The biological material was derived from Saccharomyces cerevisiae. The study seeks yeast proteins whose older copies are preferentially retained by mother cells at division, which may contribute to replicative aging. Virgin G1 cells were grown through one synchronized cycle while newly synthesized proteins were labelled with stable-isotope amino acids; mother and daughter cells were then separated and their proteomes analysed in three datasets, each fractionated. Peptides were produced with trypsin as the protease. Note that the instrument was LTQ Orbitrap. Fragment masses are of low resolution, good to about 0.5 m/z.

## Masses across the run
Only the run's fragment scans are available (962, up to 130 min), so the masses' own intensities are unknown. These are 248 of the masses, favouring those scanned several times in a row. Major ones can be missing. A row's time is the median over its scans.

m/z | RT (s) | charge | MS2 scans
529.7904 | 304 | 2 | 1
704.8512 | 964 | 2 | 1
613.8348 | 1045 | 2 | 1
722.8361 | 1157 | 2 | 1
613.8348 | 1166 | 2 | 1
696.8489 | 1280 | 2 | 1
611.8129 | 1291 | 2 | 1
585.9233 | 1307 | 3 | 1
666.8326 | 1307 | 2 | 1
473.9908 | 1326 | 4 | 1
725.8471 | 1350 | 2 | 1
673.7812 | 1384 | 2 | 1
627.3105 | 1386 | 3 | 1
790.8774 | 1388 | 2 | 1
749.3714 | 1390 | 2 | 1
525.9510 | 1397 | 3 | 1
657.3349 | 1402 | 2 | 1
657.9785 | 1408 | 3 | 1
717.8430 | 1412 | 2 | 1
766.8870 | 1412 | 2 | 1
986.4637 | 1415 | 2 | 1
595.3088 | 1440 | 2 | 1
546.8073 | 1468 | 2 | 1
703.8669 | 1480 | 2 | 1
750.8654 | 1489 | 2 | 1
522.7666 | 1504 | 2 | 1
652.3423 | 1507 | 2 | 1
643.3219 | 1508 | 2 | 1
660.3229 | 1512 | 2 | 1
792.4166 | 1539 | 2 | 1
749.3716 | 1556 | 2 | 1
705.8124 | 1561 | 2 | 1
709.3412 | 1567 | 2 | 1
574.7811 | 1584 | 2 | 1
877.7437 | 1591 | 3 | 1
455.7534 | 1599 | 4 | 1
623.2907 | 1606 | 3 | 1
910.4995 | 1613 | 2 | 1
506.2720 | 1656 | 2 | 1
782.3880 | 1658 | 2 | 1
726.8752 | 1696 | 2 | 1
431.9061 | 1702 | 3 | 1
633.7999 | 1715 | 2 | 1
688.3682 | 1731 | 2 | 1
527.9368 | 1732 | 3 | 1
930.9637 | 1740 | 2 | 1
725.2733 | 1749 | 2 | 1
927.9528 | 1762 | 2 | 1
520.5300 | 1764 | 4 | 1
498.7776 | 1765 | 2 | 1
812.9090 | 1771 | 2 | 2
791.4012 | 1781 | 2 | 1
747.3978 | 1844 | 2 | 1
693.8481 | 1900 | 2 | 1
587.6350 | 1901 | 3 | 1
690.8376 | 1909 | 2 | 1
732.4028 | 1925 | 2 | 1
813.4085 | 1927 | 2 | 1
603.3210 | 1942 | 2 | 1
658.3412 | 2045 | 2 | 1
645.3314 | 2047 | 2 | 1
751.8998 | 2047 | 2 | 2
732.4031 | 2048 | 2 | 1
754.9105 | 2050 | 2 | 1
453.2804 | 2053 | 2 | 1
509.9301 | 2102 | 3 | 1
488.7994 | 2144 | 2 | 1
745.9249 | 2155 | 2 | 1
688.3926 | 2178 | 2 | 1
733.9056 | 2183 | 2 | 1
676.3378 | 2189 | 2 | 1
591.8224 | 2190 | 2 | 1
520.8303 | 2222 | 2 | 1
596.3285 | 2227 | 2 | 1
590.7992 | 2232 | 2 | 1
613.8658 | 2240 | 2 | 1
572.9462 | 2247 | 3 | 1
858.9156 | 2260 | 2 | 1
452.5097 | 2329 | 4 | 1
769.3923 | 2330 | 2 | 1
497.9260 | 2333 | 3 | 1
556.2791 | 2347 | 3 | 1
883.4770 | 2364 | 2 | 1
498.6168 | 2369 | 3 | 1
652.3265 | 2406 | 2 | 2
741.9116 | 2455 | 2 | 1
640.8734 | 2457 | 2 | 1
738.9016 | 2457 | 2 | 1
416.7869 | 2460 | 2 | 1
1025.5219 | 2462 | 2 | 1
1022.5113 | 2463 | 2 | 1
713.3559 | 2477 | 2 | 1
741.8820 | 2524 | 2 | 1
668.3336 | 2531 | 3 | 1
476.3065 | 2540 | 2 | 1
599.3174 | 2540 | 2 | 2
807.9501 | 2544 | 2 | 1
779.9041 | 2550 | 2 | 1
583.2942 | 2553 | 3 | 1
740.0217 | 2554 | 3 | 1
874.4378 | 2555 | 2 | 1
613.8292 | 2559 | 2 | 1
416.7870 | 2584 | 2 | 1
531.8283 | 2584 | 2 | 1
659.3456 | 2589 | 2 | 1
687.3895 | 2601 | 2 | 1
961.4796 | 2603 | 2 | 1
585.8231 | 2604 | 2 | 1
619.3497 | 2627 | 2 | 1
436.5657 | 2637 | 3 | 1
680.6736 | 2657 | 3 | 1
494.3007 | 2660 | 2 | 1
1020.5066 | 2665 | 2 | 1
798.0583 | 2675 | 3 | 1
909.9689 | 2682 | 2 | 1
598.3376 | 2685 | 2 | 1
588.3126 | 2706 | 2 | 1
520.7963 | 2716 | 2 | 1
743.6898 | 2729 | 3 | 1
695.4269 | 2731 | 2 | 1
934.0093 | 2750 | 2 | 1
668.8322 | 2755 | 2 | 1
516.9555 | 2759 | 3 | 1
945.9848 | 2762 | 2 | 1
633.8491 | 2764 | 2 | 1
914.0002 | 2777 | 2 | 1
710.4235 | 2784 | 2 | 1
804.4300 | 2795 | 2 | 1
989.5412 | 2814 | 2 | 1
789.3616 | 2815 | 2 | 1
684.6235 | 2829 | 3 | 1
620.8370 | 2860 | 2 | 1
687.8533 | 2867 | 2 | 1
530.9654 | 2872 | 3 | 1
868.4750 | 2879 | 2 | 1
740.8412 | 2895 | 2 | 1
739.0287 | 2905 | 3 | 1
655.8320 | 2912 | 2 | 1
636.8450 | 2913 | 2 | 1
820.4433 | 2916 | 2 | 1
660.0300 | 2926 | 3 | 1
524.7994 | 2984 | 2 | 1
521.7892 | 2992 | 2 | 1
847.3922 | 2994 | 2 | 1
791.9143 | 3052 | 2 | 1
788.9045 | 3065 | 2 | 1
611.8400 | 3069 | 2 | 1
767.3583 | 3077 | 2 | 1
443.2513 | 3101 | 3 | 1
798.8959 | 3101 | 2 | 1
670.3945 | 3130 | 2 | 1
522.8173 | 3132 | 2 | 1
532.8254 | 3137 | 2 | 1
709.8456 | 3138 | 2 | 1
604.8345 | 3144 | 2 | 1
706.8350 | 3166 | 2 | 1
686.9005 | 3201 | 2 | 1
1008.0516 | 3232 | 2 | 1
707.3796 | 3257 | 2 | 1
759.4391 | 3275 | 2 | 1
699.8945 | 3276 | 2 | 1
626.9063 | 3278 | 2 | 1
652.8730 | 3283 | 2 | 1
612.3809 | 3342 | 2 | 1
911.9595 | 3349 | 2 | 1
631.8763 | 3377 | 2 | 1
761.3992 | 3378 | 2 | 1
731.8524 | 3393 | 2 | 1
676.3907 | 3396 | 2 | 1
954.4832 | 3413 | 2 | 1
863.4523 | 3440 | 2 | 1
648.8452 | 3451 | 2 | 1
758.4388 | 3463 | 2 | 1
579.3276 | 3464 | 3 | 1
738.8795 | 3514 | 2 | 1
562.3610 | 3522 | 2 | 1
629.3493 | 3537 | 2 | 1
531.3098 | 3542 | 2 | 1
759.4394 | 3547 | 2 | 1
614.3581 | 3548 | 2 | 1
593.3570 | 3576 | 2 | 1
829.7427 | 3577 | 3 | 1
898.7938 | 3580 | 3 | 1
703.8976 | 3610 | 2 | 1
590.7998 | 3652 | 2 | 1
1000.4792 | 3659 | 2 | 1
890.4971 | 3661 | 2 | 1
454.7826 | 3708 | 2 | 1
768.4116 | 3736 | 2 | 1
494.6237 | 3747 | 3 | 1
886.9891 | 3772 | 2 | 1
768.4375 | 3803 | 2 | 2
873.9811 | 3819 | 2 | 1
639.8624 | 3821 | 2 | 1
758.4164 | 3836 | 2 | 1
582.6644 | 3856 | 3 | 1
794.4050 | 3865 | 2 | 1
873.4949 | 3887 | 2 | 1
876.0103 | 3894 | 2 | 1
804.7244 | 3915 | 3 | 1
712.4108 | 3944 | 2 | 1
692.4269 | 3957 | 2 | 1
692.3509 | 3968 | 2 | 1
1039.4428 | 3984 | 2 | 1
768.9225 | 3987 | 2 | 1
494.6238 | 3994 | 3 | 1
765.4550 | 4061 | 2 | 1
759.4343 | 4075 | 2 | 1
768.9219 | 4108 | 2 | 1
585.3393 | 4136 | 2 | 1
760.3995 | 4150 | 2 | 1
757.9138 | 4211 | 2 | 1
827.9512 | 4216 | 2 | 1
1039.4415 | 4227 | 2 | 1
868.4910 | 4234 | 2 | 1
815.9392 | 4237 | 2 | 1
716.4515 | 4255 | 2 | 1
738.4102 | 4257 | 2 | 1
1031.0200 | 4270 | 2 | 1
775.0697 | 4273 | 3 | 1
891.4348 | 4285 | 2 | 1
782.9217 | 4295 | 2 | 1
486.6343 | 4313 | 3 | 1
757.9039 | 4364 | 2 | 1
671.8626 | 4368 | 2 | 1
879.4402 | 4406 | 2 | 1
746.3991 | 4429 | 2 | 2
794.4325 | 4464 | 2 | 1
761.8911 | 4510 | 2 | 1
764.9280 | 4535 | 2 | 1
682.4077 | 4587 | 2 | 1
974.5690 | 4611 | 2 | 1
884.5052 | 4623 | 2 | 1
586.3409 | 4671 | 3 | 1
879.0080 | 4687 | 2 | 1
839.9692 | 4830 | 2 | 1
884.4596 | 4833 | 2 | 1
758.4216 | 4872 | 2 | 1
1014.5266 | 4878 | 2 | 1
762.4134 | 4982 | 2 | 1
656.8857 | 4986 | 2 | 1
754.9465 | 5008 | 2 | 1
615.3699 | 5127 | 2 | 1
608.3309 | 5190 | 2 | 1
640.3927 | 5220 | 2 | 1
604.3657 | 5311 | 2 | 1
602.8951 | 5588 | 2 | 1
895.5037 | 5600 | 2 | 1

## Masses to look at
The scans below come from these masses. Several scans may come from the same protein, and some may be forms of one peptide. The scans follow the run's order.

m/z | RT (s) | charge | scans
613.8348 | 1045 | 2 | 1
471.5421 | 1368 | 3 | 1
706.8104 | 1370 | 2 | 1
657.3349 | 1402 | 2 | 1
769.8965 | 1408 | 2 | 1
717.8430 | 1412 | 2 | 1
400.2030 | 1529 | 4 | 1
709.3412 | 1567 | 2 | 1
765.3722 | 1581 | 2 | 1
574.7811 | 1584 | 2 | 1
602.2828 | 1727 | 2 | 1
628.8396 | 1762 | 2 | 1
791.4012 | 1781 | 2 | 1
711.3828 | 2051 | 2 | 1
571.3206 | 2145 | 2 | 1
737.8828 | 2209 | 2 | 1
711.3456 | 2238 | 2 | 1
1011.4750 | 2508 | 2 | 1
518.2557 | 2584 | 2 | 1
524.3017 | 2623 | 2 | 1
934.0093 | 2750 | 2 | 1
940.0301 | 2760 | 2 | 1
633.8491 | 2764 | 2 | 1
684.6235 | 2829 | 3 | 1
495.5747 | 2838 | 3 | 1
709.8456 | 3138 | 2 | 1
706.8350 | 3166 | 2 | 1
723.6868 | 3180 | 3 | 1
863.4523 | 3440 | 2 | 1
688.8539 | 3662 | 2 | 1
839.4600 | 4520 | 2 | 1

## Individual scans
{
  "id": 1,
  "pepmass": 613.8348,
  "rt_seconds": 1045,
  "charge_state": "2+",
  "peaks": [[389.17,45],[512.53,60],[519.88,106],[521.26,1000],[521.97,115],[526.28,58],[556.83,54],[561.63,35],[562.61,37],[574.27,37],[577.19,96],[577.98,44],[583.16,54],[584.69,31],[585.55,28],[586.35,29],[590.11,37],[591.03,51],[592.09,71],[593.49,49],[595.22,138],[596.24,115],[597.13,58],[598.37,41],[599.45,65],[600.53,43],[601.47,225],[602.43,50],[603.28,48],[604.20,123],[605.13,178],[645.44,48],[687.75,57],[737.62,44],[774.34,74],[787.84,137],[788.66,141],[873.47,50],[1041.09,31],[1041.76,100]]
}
Best match: no reliable match

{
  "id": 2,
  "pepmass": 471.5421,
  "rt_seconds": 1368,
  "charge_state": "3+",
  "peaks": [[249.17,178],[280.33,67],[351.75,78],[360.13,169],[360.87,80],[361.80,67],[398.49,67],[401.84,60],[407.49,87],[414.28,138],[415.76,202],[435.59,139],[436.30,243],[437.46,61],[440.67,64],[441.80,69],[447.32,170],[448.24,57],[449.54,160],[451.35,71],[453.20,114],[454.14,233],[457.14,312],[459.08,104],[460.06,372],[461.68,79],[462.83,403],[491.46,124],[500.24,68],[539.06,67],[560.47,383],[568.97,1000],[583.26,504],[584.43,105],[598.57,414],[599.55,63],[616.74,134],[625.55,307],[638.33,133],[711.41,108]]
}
Best match: YIHQC(cam)QFC(cam)EK
Reliability: near certain
Peak assignments: 249.17 a2 | 351.75 b5^2 | 414.28 b3 | 415.76 b6^2 | 436.30 y3 or y6^2 | 491.46 y7-H2O^2 | 500.24 y7^2 | 568.97 y8^2 | 583.26 y4 | 584.43 y4 iso1 | 625.55 y9^2 | 711.41 y5

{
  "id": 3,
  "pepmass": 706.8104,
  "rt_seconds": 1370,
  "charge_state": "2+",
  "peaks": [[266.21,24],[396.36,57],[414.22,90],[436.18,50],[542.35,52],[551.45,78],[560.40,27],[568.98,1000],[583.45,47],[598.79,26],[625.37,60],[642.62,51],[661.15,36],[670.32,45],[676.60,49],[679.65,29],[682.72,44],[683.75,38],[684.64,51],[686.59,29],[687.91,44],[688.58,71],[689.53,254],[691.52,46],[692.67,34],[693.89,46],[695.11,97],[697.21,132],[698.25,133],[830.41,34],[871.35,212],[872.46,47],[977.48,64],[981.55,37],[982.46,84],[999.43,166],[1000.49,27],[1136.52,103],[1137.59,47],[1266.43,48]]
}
Best match: YIHQC(cam)QFC(cam)EK
Reliability: near certain
Peak assignments: 396.36 b3-H2O | 414.22 b3 | 436.18 y3 | 542.35 b4 | 568.98 y8^2 | 830.41 b6 | 871.35 y6 | 872.46 y6 iso1 | 977.48 b7 | 981.55 y7-H2O | 982.46 y7-NH3 | 999.43 y7 | 1000.49 y7 iso1 | 1136.52 y8 | 1266.43 b9

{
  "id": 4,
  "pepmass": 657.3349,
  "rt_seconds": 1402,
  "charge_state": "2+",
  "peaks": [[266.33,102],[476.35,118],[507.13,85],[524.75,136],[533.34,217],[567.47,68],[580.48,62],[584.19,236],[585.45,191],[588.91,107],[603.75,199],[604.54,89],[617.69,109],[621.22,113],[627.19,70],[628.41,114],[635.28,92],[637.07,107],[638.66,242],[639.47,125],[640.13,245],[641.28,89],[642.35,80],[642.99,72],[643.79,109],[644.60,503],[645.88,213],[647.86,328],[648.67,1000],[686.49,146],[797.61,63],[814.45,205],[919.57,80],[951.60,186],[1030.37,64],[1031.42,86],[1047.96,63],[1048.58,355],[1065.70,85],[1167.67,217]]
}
Best match: FTNHQYQELK(+6)
Reliability: near certain
Peak assignments: 266.33 y2 | 476.35 y7^2 | 533.34 y8^2 | 584.19 y9^2 | 628.41 b5 | 648.67 precursor-H2O^2 | 686.49 y5 | 797.61 y6-NH3 | 814.45 y6 | 919.57 b7 | 951.60 y7 | 1031.42 b8-NH3 | 1048.58 b8 | 1065.70 y8

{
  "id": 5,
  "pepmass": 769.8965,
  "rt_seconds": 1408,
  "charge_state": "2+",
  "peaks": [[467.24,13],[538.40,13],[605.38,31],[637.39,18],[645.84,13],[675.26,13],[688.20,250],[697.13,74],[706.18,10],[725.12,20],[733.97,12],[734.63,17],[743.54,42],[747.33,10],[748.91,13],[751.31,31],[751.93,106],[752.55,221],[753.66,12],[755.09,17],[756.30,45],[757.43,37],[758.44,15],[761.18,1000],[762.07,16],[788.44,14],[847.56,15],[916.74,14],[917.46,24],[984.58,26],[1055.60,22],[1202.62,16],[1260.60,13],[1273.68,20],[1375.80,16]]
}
Best match: QHAFAHIESHLDK(+6)
Reliability: near certain
Peak assignments: 605.38 y5 | 697.13 y12-H2O^2 | 761.18 precursor-H2O^2 | 917.46 b8-NH3 | 984.58 y8 | 1055.60 y9

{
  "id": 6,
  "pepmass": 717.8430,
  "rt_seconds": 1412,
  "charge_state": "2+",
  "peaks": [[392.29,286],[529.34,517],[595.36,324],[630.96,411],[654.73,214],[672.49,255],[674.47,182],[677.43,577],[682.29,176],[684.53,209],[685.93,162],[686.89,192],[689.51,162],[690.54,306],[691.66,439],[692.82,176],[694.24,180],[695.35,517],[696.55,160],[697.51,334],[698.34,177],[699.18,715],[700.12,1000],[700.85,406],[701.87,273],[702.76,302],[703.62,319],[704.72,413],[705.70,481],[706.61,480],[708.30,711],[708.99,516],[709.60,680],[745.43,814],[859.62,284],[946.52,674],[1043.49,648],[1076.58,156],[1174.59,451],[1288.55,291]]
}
Best match: SSANESNPLHMNK(+6)
Reliability: near certain
Peak assignments: 595.36 y10^2 | 630.96 y11^2 | 674.47 y12^2 | 708.99 precursor-H2O^2 | 745.43 y6 | 859.62 y7 | 946.52 y8

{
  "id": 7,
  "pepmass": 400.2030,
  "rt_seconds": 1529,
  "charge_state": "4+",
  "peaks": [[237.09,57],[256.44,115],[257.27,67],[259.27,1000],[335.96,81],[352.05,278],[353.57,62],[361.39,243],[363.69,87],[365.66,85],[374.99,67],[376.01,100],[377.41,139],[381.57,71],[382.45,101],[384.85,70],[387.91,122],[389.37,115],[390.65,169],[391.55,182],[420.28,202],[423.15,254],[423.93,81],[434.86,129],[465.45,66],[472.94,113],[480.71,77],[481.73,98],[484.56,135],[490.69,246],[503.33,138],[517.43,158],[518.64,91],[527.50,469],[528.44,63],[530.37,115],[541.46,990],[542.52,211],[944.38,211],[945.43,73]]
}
Best match: HEYYHDVHPPLGK(+6)
Reliability: near certain
Peak assignments: 259.27 y5^2 | 335.96 y9^3 | 361.39 b8^3 | 365.66 b5^2 | 377.41 y7^2 | 420.28 y4 | 423.15 b6^2 | 434.86 y8^2 | 472.94 b7^2 | 503.33 y9^2 | 517.43 y5 | 541.46 b8^2 | 944.38 b7 | 945.43 b7 iso1

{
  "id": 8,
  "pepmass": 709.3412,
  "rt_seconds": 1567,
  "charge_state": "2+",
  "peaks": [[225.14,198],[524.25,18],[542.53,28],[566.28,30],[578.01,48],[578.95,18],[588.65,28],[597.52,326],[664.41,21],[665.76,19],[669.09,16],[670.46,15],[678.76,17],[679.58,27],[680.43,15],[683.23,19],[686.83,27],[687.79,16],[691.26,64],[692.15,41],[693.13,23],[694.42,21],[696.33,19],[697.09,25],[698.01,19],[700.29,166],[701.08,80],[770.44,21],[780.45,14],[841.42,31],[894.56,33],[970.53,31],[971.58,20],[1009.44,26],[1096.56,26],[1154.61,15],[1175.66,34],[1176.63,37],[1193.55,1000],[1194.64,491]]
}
Best match: SHPSDNTIFNSAK
Reliability: near certain
Peak assignments: 225.14 b2 | 524.25 b5 | 566.28 y5 | 597.52 y11^2 | 679.58 y6 | 680.43 y6 iso1 | 700.29 precursor-H2O^2 | 894.56 y8 | 1009.44 y9 | 1175.66 y11-H2O | 1176.63 y11-NH3 | 1193.55 y11 | 1194.64 y11 iso1

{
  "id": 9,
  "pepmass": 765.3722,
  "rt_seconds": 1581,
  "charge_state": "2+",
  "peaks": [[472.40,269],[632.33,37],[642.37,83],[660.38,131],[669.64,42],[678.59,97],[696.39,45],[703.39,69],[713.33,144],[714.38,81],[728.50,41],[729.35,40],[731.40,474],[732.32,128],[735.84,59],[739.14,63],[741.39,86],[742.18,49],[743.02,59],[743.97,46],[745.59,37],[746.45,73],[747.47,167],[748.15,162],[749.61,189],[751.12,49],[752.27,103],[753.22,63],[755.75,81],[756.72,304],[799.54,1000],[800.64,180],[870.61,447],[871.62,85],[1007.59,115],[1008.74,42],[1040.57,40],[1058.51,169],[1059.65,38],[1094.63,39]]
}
Best match: SSFNSHAPTEPISR
Reliability: very likely
Peak assignments: 472.40 y4 | 632.33 a6 | 642.37 b6-H2O | 660.38 b6 | 678.59 y12^2 or b13^2 | 703.39 a7 | 713.33 b7-H2O | 731.40 b7 | 732.32 b7 iso1 | 756.72 precursor-H2O^2 | 799.54 y7 | 800.64 y7 iso1 | 870.61 y8 | 871.62 y8 iso1 | 1007.59 y9 | 1008.74 y9 iso1 | 1040.57 b10-H2O | 1058.51 b10 | 1059.65 b10 iso1 | 1094.63 y10

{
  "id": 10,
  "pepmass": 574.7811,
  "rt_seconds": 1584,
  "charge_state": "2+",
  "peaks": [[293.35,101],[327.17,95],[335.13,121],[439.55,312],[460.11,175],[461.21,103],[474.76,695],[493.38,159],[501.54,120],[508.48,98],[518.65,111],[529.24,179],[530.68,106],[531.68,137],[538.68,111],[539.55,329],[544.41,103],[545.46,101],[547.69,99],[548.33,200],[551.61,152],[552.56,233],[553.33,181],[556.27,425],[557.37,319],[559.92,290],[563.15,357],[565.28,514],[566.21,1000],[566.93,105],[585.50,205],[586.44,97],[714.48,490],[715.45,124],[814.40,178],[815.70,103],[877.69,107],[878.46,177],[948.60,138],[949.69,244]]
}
Best match: SLAYEHIC(cam)R
Reliability: near certain
Peak assignments: 293.35 y4^2 | 335.13 y2 | 439.55 y6^2 | 474.76 y7^2 | 531.68 y8^2 | 566.21 precursor-H2O^2 | 585.50 y4 | 586.44 y4 iso1 | 714.48 y5 | 715.45 y5 iso1 | 814.40 b7 | 877.69 y6 | 948.60 y7

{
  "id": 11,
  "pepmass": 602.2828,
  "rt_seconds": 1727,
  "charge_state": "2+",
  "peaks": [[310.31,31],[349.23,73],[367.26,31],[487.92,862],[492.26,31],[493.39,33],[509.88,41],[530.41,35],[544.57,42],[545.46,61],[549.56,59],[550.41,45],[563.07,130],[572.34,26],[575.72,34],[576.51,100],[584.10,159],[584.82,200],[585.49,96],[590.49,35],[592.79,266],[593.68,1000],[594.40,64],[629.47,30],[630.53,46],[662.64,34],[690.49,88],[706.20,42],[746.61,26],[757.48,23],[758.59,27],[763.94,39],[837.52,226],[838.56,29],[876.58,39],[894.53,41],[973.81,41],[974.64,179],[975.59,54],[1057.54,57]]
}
Best match: NDHFC(cam)TLYK(+6)
Reliability: near certain
Peak assignments: 349.23 b3-H2O | 367.26 b3 | 487.92 y7^2 | 530.41 y4 | 545.46 y8^2 | 593.68 precursor-H2O^2 | 690.49 y5 | 757.48 b6-H2O | 837.52 y6 | 838.56 y6 iso1 | 974.64 y7 | 975.59 y7 iso1

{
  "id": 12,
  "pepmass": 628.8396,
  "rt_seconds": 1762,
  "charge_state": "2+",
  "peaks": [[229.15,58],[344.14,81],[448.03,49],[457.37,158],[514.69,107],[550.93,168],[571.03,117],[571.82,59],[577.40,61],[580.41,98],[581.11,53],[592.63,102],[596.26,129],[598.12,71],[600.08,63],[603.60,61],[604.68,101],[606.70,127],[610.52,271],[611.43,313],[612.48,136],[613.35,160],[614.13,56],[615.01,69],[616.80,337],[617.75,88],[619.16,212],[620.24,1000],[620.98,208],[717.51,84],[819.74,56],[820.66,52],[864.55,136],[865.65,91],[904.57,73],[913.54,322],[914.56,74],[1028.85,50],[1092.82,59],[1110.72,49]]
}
Best match: NNDPVHNISLK(+6)
Reliability: near certain
Peak assignments: 229.15 b2 | 344.14 b3 | 457.37 y8^2 | 514.69 y9^2 | 580.41 y5 | 620.24 precursor-H2O^2 | 717.51 y6 | 904.57 b8 | 913.54 y8 | 914.56 y8 iso1

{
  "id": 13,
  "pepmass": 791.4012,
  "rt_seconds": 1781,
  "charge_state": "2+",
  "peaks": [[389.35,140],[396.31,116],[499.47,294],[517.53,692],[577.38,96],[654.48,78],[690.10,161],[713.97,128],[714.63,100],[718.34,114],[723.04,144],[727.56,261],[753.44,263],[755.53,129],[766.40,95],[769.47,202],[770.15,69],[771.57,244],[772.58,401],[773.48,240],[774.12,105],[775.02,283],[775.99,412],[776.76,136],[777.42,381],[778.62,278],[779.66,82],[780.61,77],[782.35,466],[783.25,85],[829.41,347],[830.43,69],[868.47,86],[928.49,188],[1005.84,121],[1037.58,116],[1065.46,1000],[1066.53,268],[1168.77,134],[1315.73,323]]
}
Best match: HEFYHDVHPPLGK(+6)
Reliability: near certain
Peak assignments: 396.31 b3-H2O | 499.47 y5-H2O | 517.53 y5 | 577.38 b4 | 654.48 y6 | 723.04 y12^2 | 753.44 y7 | 782.35 precursor-H2O^2 | 829.41 b6 | 830.43 b6 iso1 | 868.47 y8 | 928.49 b7 | 1005.84 y9 | 1065.46 b8 | 1066.53 b8 iso1 | 1168.77 y10 | 1315.73 y11

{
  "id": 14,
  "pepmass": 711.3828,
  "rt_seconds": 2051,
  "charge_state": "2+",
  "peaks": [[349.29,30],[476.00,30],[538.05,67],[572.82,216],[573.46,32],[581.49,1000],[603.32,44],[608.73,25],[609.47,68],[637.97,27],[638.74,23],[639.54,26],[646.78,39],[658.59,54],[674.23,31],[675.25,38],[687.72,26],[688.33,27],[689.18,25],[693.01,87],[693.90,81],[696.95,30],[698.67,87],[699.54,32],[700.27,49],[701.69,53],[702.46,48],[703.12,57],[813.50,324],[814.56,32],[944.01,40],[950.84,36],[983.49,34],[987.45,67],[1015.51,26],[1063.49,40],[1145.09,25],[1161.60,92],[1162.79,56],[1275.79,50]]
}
Best match: FLPNHPGGQDVIK
Reliability: near certain
Peak assignments: 476.00 y9^2 | 581.49 y11^2 or a5 | 609.47 b5 | 637.97 y12^2 | 688.33 b6-H2O | 698.67 y7-H2O | 813.50 y8 | 814.56 y8 iso1 | 1063.49 b10 | 1161.60 y11 | 1275.79 b12

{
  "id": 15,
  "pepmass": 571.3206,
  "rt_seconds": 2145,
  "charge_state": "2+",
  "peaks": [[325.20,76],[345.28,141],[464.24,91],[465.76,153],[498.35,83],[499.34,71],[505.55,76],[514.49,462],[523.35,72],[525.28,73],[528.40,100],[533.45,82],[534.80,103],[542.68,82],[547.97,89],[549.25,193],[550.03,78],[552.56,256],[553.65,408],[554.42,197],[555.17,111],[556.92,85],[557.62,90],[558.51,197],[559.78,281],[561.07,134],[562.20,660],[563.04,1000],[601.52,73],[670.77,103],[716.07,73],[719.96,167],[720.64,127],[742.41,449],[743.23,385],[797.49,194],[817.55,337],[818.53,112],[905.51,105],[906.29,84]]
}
Best match: NPITDHLPTK(+6)
Reliability: near certain
Peak assignments: 325.20 b3 | 464.24 y4 | 465.76 y8^2 | 514.49 y9^2 | 523.35 b5-H2O | 562.20 precursor-H2O^2 | 601.52 y5 | 817.55 y7 | 818.53 y7 iso1

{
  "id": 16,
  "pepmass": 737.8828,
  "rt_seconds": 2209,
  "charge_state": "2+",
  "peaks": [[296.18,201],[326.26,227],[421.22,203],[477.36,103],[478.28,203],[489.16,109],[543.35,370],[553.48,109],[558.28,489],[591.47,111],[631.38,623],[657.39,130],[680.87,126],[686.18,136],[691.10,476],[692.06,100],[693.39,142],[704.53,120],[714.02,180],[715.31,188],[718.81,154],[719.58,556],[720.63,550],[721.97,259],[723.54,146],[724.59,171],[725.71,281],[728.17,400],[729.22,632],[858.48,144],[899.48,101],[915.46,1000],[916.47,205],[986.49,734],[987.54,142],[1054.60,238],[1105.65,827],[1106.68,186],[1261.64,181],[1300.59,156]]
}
Best match: NVGVLAGNSVHMDR(+6)
Reliability: long shot
Peak assignments: 296.18 y2 | 553.48 y10^2 | 631.38 y12^2 | 680.87 y13^2 | 729.22 precursor-H2O^2 | 1105.65 y10 | 1106.68 y10 iso1 | 1261.64 y12

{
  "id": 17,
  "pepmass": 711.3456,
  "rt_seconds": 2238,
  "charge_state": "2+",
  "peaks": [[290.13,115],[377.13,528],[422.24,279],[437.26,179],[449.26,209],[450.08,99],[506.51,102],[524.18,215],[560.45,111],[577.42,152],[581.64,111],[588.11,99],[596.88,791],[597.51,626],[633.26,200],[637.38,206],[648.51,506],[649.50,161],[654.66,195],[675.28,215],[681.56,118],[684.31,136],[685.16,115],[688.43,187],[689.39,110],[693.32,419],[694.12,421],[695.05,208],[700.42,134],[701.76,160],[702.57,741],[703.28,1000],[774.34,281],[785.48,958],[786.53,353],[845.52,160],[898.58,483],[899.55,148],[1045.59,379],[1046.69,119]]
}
Best match: NDFFIHAQTGSGK
Reliability: near certain
Peak assignments: 377.13 b3 | 449.26 y5 | 524.18 b4 | 577.42 y6 | 596.88 y11^2 | 637.38 b5 | 648.51 y7 | 649.50 y7 iso1 | 654.66 y12^2 | 702.57 precursor-H2O^2 | 703.28 precursor-NH3^2 | 774.34 b6 | 785.48 y8 | 786.53 y8 iso1 | 845.52 b7 | 898.58 y9 | 899.55 y9 iso1 | 1045.59 y10 | 1046.69 y10 iso1

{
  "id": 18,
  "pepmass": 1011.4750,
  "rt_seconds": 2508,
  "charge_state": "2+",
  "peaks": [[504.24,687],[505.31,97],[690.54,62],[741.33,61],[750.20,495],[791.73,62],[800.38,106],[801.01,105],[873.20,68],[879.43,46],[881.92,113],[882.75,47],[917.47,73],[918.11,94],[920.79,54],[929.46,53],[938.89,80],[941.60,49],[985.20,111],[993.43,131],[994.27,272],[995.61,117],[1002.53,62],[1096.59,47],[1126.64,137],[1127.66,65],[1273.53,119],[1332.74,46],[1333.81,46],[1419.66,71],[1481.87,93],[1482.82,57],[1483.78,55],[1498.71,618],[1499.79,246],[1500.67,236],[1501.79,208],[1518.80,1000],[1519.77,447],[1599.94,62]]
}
Best match: STAYTPQFGQNHSVPMEK
Reliability: near certain
Peak assignments: 504.24 y4 | 505.31 y4 iso1 | 690.54 y6 | 750.20 y13^2 | 800.38 y14^2 | 879.43 b8-NH3 | 881.92 y15^2 | 917.47 y16^2 | 941.60 y8 | 1002.53 precursor-H2O^2 | 1126.64 y10 | 1127.66 y10 iso1 | 1273.53 y11 | 1332.74 b12 | 1333.81 b12 iso1 | 1419.66 b13 | 1498.71 y13 | 1499.79 y13 iso1 | 1518.80 b14 | 1519.77 b14 iso1

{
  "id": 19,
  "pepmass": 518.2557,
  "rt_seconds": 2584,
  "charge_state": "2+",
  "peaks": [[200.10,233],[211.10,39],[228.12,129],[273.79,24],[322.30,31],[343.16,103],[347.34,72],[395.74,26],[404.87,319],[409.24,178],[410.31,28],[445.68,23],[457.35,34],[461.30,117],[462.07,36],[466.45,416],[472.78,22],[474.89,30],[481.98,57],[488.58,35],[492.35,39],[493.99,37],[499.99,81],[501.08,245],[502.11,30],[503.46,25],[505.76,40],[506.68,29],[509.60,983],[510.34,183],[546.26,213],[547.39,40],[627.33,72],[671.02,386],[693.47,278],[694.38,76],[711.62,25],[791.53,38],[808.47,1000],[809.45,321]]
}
Best match: NIDFHSFR
Reliability: near certain
Peak assignments: 200.10 a2 | 211.10 b2-NH3 | 228.12 b2 | 273.79 y4^2 | 322.30 y2 | 343.16 b3 | 347.34 y5^2 | 404.87 y6^2 | 409.24 y3 | 410.31 y3 iso1 | 461.30 y7^2 | 509.60 precursor-H2O^2 | 546.26 y4 | 547.39 y4 iso1 | 627.33 b5 | 693.47 y5 | 694.38 y5 iso1 | 808.47 y6 | 809.45 y6 iso1

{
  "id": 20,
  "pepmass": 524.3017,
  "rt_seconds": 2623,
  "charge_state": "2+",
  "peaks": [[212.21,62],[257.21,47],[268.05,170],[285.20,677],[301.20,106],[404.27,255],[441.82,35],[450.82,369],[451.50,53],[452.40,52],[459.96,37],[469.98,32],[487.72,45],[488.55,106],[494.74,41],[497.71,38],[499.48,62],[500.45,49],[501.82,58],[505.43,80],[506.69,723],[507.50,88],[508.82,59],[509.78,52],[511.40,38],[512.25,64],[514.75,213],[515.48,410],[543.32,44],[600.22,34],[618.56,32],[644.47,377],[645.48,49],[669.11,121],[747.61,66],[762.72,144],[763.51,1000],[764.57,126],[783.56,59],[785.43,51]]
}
Best match: unknown

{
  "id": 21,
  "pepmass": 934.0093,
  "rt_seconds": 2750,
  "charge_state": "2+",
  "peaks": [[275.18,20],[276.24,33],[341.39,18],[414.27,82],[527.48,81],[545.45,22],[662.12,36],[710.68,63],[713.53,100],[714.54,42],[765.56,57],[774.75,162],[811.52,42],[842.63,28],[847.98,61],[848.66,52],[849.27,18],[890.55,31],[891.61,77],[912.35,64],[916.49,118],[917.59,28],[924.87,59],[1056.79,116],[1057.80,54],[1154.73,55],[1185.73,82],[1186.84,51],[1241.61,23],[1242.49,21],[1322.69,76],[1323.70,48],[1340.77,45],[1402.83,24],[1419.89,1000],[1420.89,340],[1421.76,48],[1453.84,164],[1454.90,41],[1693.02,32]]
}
Best match: TAFKPHELTESVLPAAR
Reliability: near certain
Peak assignments: 414.27 y4 | 527.48 y5 or b5-H2O | 545.45 b5 | 710.68 y13^2 | 713.53 y7 | 714.54 y7 iso1 | 765.56 y14-H2O^2 | 774.75 y14^2 | 811.52 b7 | 842.63 y8 | 847.98 y15^2 | 1056.79 y10 | 1057.80 y10 iso1 | 1154.73 b10 | 1185.73 y11 | 1186.84 y11 iso1 | 1241.61 b11 | 1242.49 b11 iso1 | 1340.77 b12 | 1402.83 y13-NH3 | 1419.89 y13 | 1420.89 y13 iso1 | 1453.84 b13 | 1454.90 b13 iso1 | 1693.02 b16

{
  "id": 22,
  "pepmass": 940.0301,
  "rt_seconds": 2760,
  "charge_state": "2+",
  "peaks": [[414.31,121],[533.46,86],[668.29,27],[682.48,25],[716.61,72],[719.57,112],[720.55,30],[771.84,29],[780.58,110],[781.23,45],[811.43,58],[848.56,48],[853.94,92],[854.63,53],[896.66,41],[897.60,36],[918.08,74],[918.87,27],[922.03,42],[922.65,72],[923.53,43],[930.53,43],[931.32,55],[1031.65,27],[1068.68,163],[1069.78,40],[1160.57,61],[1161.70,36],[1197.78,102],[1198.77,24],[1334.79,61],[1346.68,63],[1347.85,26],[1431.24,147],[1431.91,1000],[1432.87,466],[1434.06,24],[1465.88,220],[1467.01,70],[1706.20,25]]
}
Best match: TAFK(+6)PHELTESVLPAAR(+6)
Reliability: very likely
Peak assignments: 533.46 y5 | 719.57 y7 | 720.55 y7 iso1 | 780.58 y14^2 | 848.56 y8 | 853.94 y15^2 | 930.53 b8 | 1031.65 b9 | 1160.57 b10 | 1161.70 b10 iso1 | 1346.68 b12 | 1347.85 b12 iso1 | 1431.91 a13

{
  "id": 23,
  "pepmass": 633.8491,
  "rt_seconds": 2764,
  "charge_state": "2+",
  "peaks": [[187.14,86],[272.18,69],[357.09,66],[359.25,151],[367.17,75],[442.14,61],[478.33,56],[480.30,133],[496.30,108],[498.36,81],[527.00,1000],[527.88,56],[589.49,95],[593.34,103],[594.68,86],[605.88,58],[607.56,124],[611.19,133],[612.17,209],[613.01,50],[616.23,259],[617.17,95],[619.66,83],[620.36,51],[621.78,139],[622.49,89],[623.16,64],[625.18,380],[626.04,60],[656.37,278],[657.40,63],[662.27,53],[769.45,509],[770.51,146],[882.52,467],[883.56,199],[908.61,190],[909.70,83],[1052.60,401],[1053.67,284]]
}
Best match: TIGLLLC(cam)HPDK
Reliability: near certain
Peak assignments: 187.14 a2 | 272.18 b3 | 359.25 y3 | 367.17 b4-H2O | 478.33 y4-H2O | 480.30 b5-H2O | 496.30 y4 | 498.36 b5 | 527.00 y9^2 | 625.18 precursor-H2O^2 | 656.37 y5 | 657.40 y5 iso1 | 769.45 y6 | 770.51 y6 iso1 | 882.52 y7 | 883.56 y7 iso1 | 908.61 b8 | 909.70 b8 iso1 | 1052.60 y9 | 1053.67 y9 iso1

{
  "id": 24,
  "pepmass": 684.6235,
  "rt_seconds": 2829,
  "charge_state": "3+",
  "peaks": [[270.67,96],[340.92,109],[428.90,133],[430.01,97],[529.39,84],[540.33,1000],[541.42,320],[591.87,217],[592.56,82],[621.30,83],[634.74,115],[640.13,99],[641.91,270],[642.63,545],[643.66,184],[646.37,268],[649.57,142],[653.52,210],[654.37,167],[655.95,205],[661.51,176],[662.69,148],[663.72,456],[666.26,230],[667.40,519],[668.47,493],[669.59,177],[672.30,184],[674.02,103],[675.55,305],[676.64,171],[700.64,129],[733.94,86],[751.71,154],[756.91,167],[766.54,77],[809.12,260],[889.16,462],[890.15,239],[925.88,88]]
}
Best match: DC(cam)C(cam)DYQHGYSIIPMHR
Reliability: very likely
Peak assignments: 270.67 y4^2 | 540.33 y4 | 541.42 y4 iso1 | 634.74 b10-H2O^2 | 653.52 y5 | 700.64 b11^2 | 751.71 y12^2 | 756.91 b12^2 | 766.54 y6 | 809.12 y13^2 | 889.16 y14^2

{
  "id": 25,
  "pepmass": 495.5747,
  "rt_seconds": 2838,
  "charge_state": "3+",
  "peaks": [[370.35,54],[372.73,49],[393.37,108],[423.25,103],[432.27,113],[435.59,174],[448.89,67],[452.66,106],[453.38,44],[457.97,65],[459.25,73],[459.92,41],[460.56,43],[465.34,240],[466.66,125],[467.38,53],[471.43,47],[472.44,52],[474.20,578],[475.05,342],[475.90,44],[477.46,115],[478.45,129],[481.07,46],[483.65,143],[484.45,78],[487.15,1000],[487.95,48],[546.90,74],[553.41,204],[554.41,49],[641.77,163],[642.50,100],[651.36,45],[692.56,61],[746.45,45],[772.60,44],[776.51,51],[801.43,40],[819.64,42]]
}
Best match: TTDHQYWC(cam)VLR(+6)
Reliability: likely
Peak assignments: 370.35 y5^2 | 393.37 y3 | 466.66 b7^2 | 546.90 b8^2 | 553.41 y4 | 554.41 y4 iso1 | 641.77 y9^2 | 692.56 y10^2 | 746.45 b6

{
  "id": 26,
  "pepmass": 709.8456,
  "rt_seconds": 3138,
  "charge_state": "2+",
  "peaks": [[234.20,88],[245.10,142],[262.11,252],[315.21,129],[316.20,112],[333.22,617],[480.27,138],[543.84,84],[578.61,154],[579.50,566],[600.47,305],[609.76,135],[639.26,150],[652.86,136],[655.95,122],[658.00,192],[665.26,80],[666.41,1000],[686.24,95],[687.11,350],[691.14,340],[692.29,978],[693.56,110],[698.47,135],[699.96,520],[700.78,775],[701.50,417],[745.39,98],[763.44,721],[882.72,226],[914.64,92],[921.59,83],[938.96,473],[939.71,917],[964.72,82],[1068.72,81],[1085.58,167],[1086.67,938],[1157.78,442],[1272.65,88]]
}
Best match: NFAFGLYNDSHK(+6)
Reliability: very likely
Peak assignments: 234.20 a2 | 245.10 b2-NH3 | 262.11 b2 | 315.21 b3-H2O | 333.22 b3 | 480.27 b4 | 543.84 y9^2 | 579.50 y10^2 | 652.86 y11^2 | 700.78 precursor-H2O^2 | 882.72 y7 | 921.59 y8-H2O | 939.71 y8 | 1068.72 y9-H2O | 1086.67 y9 | 1157.78 y10

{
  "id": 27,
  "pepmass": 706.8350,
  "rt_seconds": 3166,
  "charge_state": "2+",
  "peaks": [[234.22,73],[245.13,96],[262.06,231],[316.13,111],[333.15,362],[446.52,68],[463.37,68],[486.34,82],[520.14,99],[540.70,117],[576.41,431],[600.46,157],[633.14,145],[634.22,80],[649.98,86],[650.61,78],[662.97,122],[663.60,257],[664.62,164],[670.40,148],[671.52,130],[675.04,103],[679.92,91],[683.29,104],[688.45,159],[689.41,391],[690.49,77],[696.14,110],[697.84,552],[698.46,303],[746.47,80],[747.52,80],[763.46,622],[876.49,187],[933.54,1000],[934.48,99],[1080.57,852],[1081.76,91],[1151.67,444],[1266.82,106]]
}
Against scan 26, the neutral mass is about 6.02 Da lighter. Recurring here: that scan's b3. Moved by the same mass, divided by the ion's charge: scan 26's y7 to 876.49, y8 to 933.54, y9 to 1080.57, y9^2 to 540.70, y10 to 1151.67.
Best match: NFAFGLYNDSHK
Reliability: near certain
Peak assignments: 234.22 a2 | 245.13 b2-NH3 | 316.13 b3-NH3 | 333.15 b3 | 463.37 b4-NH3 | 486.34 y4 | 540.70 y9^2 | 576.41 y10^2 | 600.46 y5 | 649.98 y11^2 | 650.61 b6 | 697.84 precursor-H2O^2 | 746.47 y6-NH3 | 763.46 y6 | 876.49 y7 | 933.54 y8 | 934.48 y8 iso1 | 1080.57 y9 | 1081.76 y9 iso1 | 1151.67 y10

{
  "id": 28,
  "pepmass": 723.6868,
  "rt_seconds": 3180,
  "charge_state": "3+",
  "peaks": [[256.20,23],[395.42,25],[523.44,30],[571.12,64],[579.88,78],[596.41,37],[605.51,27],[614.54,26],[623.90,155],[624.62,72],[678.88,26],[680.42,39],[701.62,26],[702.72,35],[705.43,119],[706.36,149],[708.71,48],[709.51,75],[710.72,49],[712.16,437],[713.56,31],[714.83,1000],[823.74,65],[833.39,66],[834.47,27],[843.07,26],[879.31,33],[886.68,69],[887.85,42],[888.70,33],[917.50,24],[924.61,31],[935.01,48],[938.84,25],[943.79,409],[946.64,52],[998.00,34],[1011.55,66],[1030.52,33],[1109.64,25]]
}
Best match: TSSNHFENIQSTNWQTLR(+6)
Reliability: very likely
Peak assignments: 395.42 y3 | 523.44 y4 | 579.88 b10^2 | 709.51 y5 | 917.50 b8 | 924.61 y7 | 1011.55 y8 | 1030.52 b9

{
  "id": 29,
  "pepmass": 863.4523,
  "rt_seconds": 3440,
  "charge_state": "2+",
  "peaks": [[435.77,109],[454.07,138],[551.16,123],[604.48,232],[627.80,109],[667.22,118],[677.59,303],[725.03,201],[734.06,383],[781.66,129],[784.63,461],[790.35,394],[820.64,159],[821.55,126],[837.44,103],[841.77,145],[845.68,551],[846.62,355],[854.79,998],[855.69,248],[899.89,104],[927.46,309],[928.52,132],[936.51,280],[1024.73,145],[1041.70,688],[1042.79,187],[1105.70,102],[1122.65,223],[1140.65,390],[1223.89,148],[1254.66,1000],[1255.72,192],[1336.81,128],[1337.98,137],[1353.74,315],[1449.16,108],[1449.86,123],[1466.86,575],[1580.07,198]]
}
Best match: SATIVNVNHWTNELK
Reliability: near certain
Peak assignments: 604.48 y5 | 627.80 y10^2 | 677.59 y11^2 | 725.03 y12-H2O^2 or b13-H2O^2 | 734.06 y12^2 or b13^2 | 781.66 b8-H2O or b14-H2O^2 | 784.63 y13^2 | 790.35 y6 | 854.79 precursor-H2O^2 | 927.46 y7 | 928.52 y7 iso1 | 936.51 b9 | 1041.70 y8 | 1042.79 y8 iso1 | 1105.70 b10-NH3 | 1122.65 b10 | 1140.65 y9 | 1223.89 b11 | 1254.66 y10 | 1255.72 y10 iso1 | 1336.81 y11-NH3 | 1353.74 y11 | 1449.86 y12-NH3 or b13-NH3 | 1466.86 y12 | 1580.07 b14

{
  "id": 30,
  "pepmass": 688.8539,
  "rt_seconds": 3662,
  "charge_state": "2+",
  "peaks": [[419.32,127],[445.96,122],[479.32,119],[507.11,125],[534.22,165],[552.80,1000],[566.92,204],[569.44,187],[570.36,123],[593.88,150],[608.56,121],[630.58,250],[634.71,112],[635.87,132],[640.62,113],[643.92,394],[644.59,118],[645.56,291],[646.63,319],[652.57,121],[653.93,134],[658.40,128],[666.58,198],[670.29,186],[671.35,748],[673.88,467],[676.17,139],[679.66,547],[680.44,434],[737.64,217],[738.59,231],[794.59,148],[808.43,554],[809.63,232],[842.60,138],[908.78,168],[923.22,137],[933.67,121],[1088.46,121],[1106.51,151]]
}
Best match: GSEPVVAGNFFPR
Reliability: very likely
Peak assignments: 419.32 y3 | 552.80 y10^2 | 569.44 b6 | 640.62 b7 | 679.66 precursor-H2O^2 | 737.64 y6 | 808.43 y7 | 809.63 y7 iso1

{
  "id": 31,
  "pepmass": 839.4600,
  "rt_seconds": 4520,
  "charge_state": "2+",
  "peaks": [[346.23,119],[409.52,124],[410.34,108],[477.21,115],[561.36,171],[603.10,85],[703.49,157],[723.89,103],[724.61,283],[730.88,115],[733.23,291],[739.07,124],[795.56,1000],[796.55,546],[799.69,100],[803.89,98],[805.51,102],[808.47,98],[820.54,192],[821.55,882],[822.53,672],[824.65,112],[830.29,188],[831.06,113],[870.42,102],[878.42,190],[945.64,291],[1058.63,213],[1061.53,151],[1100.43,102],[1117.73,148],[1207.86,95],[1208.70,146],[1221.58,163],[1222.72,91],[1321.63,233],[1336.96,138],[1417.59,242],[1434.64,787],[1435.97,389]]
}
Best match: unknown

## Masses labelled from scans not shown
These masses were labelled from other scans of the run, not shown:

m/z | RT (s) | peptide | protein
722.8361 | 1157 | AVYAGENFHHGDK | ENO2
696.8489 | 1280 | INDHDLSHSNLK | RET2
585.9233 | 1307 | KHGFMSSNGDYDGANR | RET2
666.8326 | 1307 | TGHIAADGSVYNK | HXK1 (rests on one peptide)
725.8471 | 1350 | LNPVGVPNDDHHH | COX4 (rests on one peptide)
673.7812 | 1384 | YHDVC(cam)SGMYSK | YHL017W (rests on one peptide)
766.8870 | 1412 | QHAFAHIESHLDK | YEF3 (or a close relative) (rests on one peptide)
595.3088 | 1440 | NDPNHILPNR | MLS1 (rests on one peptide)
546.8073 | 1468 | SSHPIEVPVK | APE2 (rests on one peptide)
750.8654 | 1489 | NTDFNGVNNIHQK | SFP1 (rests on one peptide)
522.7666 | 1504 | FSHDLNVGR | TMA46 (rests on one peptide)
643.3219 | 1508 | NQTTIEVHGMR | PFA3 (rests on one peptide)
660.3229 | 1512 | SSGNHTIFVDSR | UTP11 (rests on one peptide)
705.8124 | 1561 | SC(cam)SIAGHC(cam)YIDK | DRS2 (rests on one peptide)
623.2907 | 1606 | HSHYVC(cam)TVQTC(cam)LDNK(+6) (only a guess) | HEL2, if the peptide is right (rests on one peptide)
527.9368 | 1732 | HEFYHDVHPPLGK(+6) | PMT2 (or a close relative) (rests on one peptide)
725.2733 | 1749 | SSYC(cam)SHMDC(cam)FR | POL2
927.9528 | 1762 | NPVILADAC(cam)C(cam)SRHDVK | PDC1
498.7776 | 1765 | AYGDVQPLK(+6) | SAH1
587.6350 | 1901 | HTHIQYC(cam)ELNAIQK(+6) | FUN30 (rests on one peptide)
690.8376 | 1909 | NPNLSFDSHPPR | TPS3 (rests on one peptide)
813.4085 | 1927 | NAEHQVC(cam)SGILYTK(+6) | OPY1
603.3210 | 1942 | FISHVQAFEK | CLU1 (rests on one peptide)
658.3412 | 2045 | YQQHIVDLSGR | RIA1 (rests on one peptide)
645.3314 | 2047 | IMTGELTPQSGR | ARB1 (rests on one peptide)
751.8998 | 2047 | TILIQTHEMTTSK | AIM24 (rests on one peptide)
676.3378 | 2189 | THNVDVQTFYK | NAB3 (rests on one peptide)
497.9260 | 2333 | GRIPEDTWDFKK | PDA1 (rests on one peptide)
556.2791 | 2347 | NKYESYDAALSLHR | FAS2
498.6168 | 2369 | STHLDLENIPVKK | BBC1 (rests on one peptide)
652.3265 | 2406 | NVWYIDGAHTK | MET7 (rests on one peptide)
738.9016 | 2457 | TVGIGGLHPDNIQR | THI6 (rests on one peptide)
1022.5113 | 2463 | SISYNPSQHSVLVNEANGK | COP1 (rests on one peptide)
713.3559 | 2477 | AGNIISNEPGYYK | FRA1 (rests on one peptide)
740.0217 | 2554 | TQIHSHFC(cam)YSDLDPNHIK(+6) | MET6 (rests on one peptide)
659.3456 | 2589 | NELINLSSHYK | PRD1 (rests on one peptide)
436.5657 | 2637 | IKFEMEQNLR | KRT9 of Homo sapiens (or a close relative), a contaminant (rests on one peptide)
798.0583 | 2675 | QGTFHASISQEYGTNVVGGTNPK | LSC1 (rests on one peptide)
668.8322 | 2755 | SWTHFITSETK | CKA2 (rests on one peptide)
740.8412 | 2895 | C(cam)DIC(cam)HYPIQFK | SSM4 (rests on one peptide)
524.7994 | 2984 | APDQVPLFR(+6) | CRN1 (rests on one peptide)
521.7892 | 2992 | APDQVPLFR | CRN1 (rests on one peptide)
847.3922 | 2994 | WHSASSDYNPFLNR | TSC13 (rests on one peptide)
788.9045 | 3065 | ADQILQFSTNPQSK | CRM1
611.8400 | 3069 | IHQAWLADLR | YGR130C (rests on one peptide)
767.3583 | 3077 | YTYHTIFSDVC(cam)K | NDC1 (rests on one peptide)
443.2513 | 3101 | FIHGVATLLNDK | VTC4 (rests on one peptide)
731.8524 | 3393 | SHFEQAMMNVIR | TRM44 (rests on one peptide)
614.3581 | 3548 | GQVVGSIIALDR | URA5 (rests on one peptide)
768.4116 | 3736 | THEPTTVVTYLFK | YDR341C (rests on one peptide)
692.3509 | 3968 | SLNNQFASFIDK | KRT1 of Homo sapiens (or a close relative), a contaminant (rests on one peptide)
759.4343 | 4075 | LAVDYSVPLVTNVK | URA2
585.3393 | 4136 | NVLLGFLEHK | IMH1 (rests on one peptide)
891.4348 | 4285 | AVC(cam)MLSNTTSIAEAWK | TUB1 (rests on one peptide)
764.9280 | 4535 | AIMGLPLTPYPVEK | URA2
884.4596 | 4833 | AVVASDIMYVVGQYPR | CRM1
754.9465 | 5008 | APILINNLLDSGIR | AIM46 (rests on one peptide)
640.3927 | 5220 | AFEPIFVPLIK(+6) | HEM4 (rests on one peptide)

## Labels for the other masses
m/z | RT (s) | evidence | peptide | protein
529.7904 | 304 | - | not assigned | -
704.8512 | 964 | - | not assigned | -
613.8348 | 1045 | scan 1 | not assigned | -
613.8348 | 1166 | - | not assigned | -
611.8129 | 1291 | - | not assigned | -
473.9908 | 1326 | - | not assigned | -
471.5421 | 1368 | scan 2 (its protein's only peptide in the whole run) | YIHQC(cam)QFC(cam)EK | MOT3 (rests on one peptide)
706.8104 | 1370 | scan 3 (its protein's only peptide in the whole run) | YIHQC(cam)QFC(cam)EK | MOT3 (rests on one peptide)
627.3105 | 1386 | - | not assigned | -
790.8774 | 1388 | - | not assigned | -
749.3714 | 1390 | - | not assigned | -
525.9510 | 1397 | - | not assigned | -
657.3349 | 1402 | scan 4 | FTNHQYQELK(+6) | POL2
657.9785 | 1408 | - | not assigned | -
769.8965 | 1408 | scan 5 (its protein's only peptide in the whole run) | QHAFAHIESHLDK(+6) | YEF3 (or a close relative) (rests on one peptide)
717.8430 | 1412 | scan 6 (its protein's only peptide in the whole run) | SSANESNPLHMNK(+6) | KSP1 (rests on one peptide)
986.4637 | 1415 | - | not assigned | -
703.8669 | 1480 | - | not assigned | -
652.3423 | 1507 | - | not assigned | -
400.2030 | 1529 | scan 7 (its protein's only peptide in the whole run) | HEYYHDVHPPLGK(+6) | PMT6 (rests on one peptide)
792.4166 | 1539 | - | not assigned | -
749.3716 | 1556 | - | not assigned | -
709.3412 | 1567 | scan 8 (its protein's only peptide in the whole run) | SHPSDNTIFNSAK | ALY2 (rests on one peptide)
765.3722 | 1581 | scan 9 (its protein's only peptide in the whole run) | SSFNSHAPTEPISR | TOD6 (rests on one peptide)
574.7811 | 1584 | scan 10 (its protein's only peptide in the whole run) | SLAYEHIC(cam)R | VID30 (rests on one peptide)
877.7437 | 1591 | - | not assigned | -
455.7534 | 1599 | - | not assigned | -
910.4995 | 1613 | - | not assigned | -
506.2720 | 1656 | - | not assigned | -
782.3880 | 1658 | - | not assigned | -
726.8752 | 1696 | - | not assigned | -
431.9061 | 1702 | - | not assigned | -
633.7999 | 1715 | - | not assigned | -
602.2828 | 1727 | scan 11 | NDHFC(cam)TLYK(+6) | YGL082W
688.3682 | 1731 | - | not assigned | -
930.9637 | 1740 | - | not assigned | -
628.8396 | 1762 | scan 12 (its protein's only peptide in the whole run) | NNDPVHNISLK(+6) | KAP120 (rests on one peptide)
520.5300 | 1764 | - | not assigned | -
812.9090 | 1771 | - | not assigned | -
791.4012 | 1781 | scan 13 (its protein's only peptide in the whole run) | HEFYHDVHPPLGK(+6) | PMT2 (or a close relative) (rests on one peptide)
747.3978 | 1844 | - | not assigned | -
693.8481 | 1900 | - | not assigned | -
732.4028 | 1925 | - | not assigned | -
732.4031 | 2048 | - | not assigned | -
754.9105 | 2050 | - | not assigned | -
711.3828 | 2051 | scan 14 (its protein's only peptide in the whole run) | FLPNHPGGQDVIK | CYB2 (rests on one peptide)
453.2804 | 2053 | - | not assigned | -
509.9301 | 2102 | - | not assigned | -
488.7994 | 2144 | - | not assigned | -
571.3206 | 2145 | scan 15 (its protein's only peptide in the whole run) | NPITDHLPTK(+6) | EMG1 (rests on one peptide)
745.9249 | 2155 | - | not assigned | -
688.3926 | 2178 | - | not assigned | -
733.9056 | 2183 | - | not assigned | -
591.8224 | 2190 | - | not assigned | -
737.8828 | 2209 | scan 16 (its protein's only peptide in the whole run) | NVGVLAGNSVHMDR(+6) (only a guess) | REX2, if the peptide is right (rests on one peptide)
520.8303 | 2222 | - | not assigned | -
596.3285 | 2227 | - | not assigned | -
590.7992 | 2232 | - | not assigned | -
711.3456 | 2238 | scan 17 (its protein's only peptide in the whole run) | NDFFIHAQTGSGK | DBP7 (rests on one peptide)
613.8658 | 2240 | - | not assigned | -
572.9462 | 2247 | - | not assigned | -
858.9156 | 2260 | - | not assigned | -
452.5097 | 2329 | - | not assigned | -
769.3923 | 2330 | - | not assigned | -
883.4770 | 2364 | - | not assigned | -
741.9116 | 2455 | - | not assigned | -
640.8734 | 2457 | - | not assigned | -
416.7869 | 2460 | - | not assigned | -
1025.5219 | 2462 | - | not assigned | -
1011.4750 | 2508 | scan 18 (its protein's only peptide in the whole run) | STAYTPQFGQNHSVPMEK | SEC16 (rests on one peptide)
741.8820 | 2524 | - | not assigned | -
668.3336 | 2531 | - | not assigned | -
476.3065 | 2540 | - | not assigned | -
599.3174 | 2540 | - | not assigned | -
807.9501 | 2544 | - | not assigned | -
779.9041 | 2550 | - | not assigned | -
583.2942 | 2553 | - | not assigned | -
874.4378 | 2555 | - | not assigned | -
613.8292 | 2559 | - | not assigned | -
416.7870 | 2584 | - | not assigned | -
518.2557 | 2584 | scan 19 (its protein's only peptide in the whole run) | NIDFHSFR | GTT3 (rests on one peptide)
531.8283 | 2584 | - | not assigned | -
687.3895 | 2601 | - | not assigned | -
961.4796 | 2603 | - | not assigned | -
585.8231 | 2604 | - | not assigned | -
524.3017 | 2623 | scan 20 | not assigned | -
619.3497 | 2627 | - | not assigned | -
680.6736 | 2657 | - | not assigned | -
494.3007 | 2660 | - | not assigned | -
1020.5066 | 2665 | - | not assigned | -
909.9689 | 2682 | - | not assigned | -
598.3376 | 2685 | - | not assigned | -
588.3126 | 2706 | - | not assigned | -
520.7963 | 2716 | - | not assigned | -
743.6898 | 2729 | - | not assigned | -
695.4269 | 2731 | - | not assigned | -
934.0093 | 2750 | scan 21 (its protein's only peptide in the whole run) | TAFKPHELTESVLPAAR | QCR2 (rests on one peptide)
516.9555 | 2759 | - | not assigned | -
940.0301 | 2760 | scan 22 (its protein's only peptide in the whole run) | TAFK(+6)PHELTESVLPAAR(+6) | QCR2 (rests on one peptide)
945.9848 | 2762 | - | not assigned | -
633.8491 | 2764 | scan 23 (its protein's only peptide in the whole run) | TIGLLLC(cam)HPDK | GEA2 (rests on one peptide)
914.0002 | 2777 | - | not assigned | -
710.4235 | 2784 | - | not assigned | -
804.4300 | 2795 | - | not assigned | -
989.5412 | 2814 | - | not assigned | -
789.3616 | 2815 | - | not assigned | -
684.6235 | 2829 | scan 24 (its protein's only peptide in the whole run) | DC(cam)C(cam)DYQHGYSIIPMHR | NRD1 (rests on one peptide)
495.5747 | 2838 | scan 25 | TTDHQYWC(cam)VLR(+6) (uncertain) | OPY1, if the peptide is right
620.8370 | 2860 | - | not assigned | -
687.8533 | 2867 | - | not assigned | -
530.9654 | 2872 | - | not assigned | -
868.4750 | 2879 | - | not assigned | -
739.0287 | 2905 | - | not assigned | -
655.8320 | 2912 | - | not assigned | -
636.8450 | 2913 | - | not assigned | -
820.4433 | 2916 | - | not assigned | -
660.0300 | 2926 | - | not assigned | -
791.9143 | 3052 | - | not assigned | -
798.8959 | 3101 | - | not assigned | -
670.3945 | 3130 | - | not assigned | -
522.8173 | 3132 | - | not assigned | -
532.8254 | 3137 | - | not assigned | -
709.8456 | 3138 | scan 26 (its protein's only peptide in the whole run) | NFAFGLYNDSHK(+6) | BOL1 (rests on one peptide)
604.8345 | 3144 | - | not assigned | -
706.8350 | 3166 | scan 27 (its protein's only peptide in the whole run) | NFAFGLYNDSHK | BOL1 (rests on one peptide)
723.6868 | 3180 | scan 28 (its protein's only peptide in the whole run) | TSSNHFENIQSTNWQTLR(+6) | GSH1 (rests on one peptide)
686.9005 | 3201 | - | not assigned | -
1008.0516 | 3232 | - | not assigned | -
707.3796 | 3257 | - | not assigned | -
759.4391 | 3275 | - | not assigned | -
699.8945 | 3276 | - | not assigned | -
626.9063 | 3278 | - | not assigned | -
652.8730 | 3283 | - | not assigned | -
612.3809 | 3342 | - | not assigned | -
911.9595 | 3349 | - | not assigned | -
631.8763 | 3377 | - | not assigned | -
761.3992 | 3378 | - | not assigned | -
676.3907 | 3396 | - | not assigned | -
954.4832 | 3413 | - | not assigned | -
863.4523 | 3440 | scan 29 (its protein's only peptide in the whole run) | SATIVNVNHWTNELK | BLM10 (rests on one peptide)
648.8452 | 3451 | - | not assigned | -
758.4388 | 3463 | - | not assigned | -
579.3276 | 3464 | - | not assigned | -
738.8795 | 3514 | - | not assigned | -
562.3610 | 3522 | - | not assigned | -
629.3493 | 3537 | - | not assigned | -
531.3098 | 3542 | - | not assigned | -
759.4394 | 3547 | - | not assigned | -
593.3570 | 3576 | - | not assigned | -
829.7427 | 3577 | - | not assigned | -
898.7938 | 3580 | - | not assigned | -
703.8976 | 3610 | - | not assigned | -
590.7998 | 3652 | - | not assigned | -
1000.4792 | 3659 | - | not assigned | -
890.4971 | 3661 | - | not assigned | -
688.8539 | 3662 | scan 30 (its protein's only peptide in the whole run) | GSEPVVAGNFFPR | DAP1 (rests on one peptide)
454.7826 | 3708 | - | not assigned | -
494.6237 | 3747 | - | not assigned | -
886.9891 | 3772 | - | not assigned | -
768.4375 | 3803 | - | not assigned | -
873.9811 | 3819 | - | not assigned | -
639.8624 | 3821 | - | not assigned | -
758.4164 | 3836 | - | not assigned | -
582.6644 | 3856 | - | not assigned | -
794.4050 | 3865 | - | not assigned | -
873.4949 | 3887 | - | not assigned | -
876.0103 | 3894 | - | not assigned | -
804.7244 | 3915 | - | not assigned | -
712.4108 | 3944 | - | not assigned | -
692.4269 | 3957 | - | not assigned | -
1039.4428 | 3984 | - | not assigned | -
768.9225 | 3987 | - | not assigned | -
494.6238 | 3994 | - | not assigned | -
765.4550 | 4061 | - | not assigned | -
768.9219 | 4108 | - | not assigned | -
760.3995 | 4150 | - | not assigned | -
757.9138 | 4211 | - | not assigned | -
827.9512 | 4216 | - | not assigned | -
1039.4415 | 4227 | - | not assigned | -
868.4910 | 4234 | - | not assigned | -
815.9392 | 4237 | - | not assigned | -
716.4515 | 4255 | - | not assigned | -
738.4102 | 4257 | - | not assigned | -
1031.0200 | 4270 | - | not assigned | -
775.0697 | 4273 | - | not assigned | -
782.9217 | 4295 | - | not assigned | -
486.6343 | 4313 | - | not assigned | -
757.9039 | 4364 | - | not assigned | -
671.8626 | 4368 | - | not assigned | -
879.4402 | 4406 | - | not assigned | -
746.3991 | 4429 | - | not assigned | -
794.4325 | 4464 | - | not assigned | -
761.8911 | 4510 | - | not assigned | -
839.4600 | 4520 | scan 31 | not assigned | -
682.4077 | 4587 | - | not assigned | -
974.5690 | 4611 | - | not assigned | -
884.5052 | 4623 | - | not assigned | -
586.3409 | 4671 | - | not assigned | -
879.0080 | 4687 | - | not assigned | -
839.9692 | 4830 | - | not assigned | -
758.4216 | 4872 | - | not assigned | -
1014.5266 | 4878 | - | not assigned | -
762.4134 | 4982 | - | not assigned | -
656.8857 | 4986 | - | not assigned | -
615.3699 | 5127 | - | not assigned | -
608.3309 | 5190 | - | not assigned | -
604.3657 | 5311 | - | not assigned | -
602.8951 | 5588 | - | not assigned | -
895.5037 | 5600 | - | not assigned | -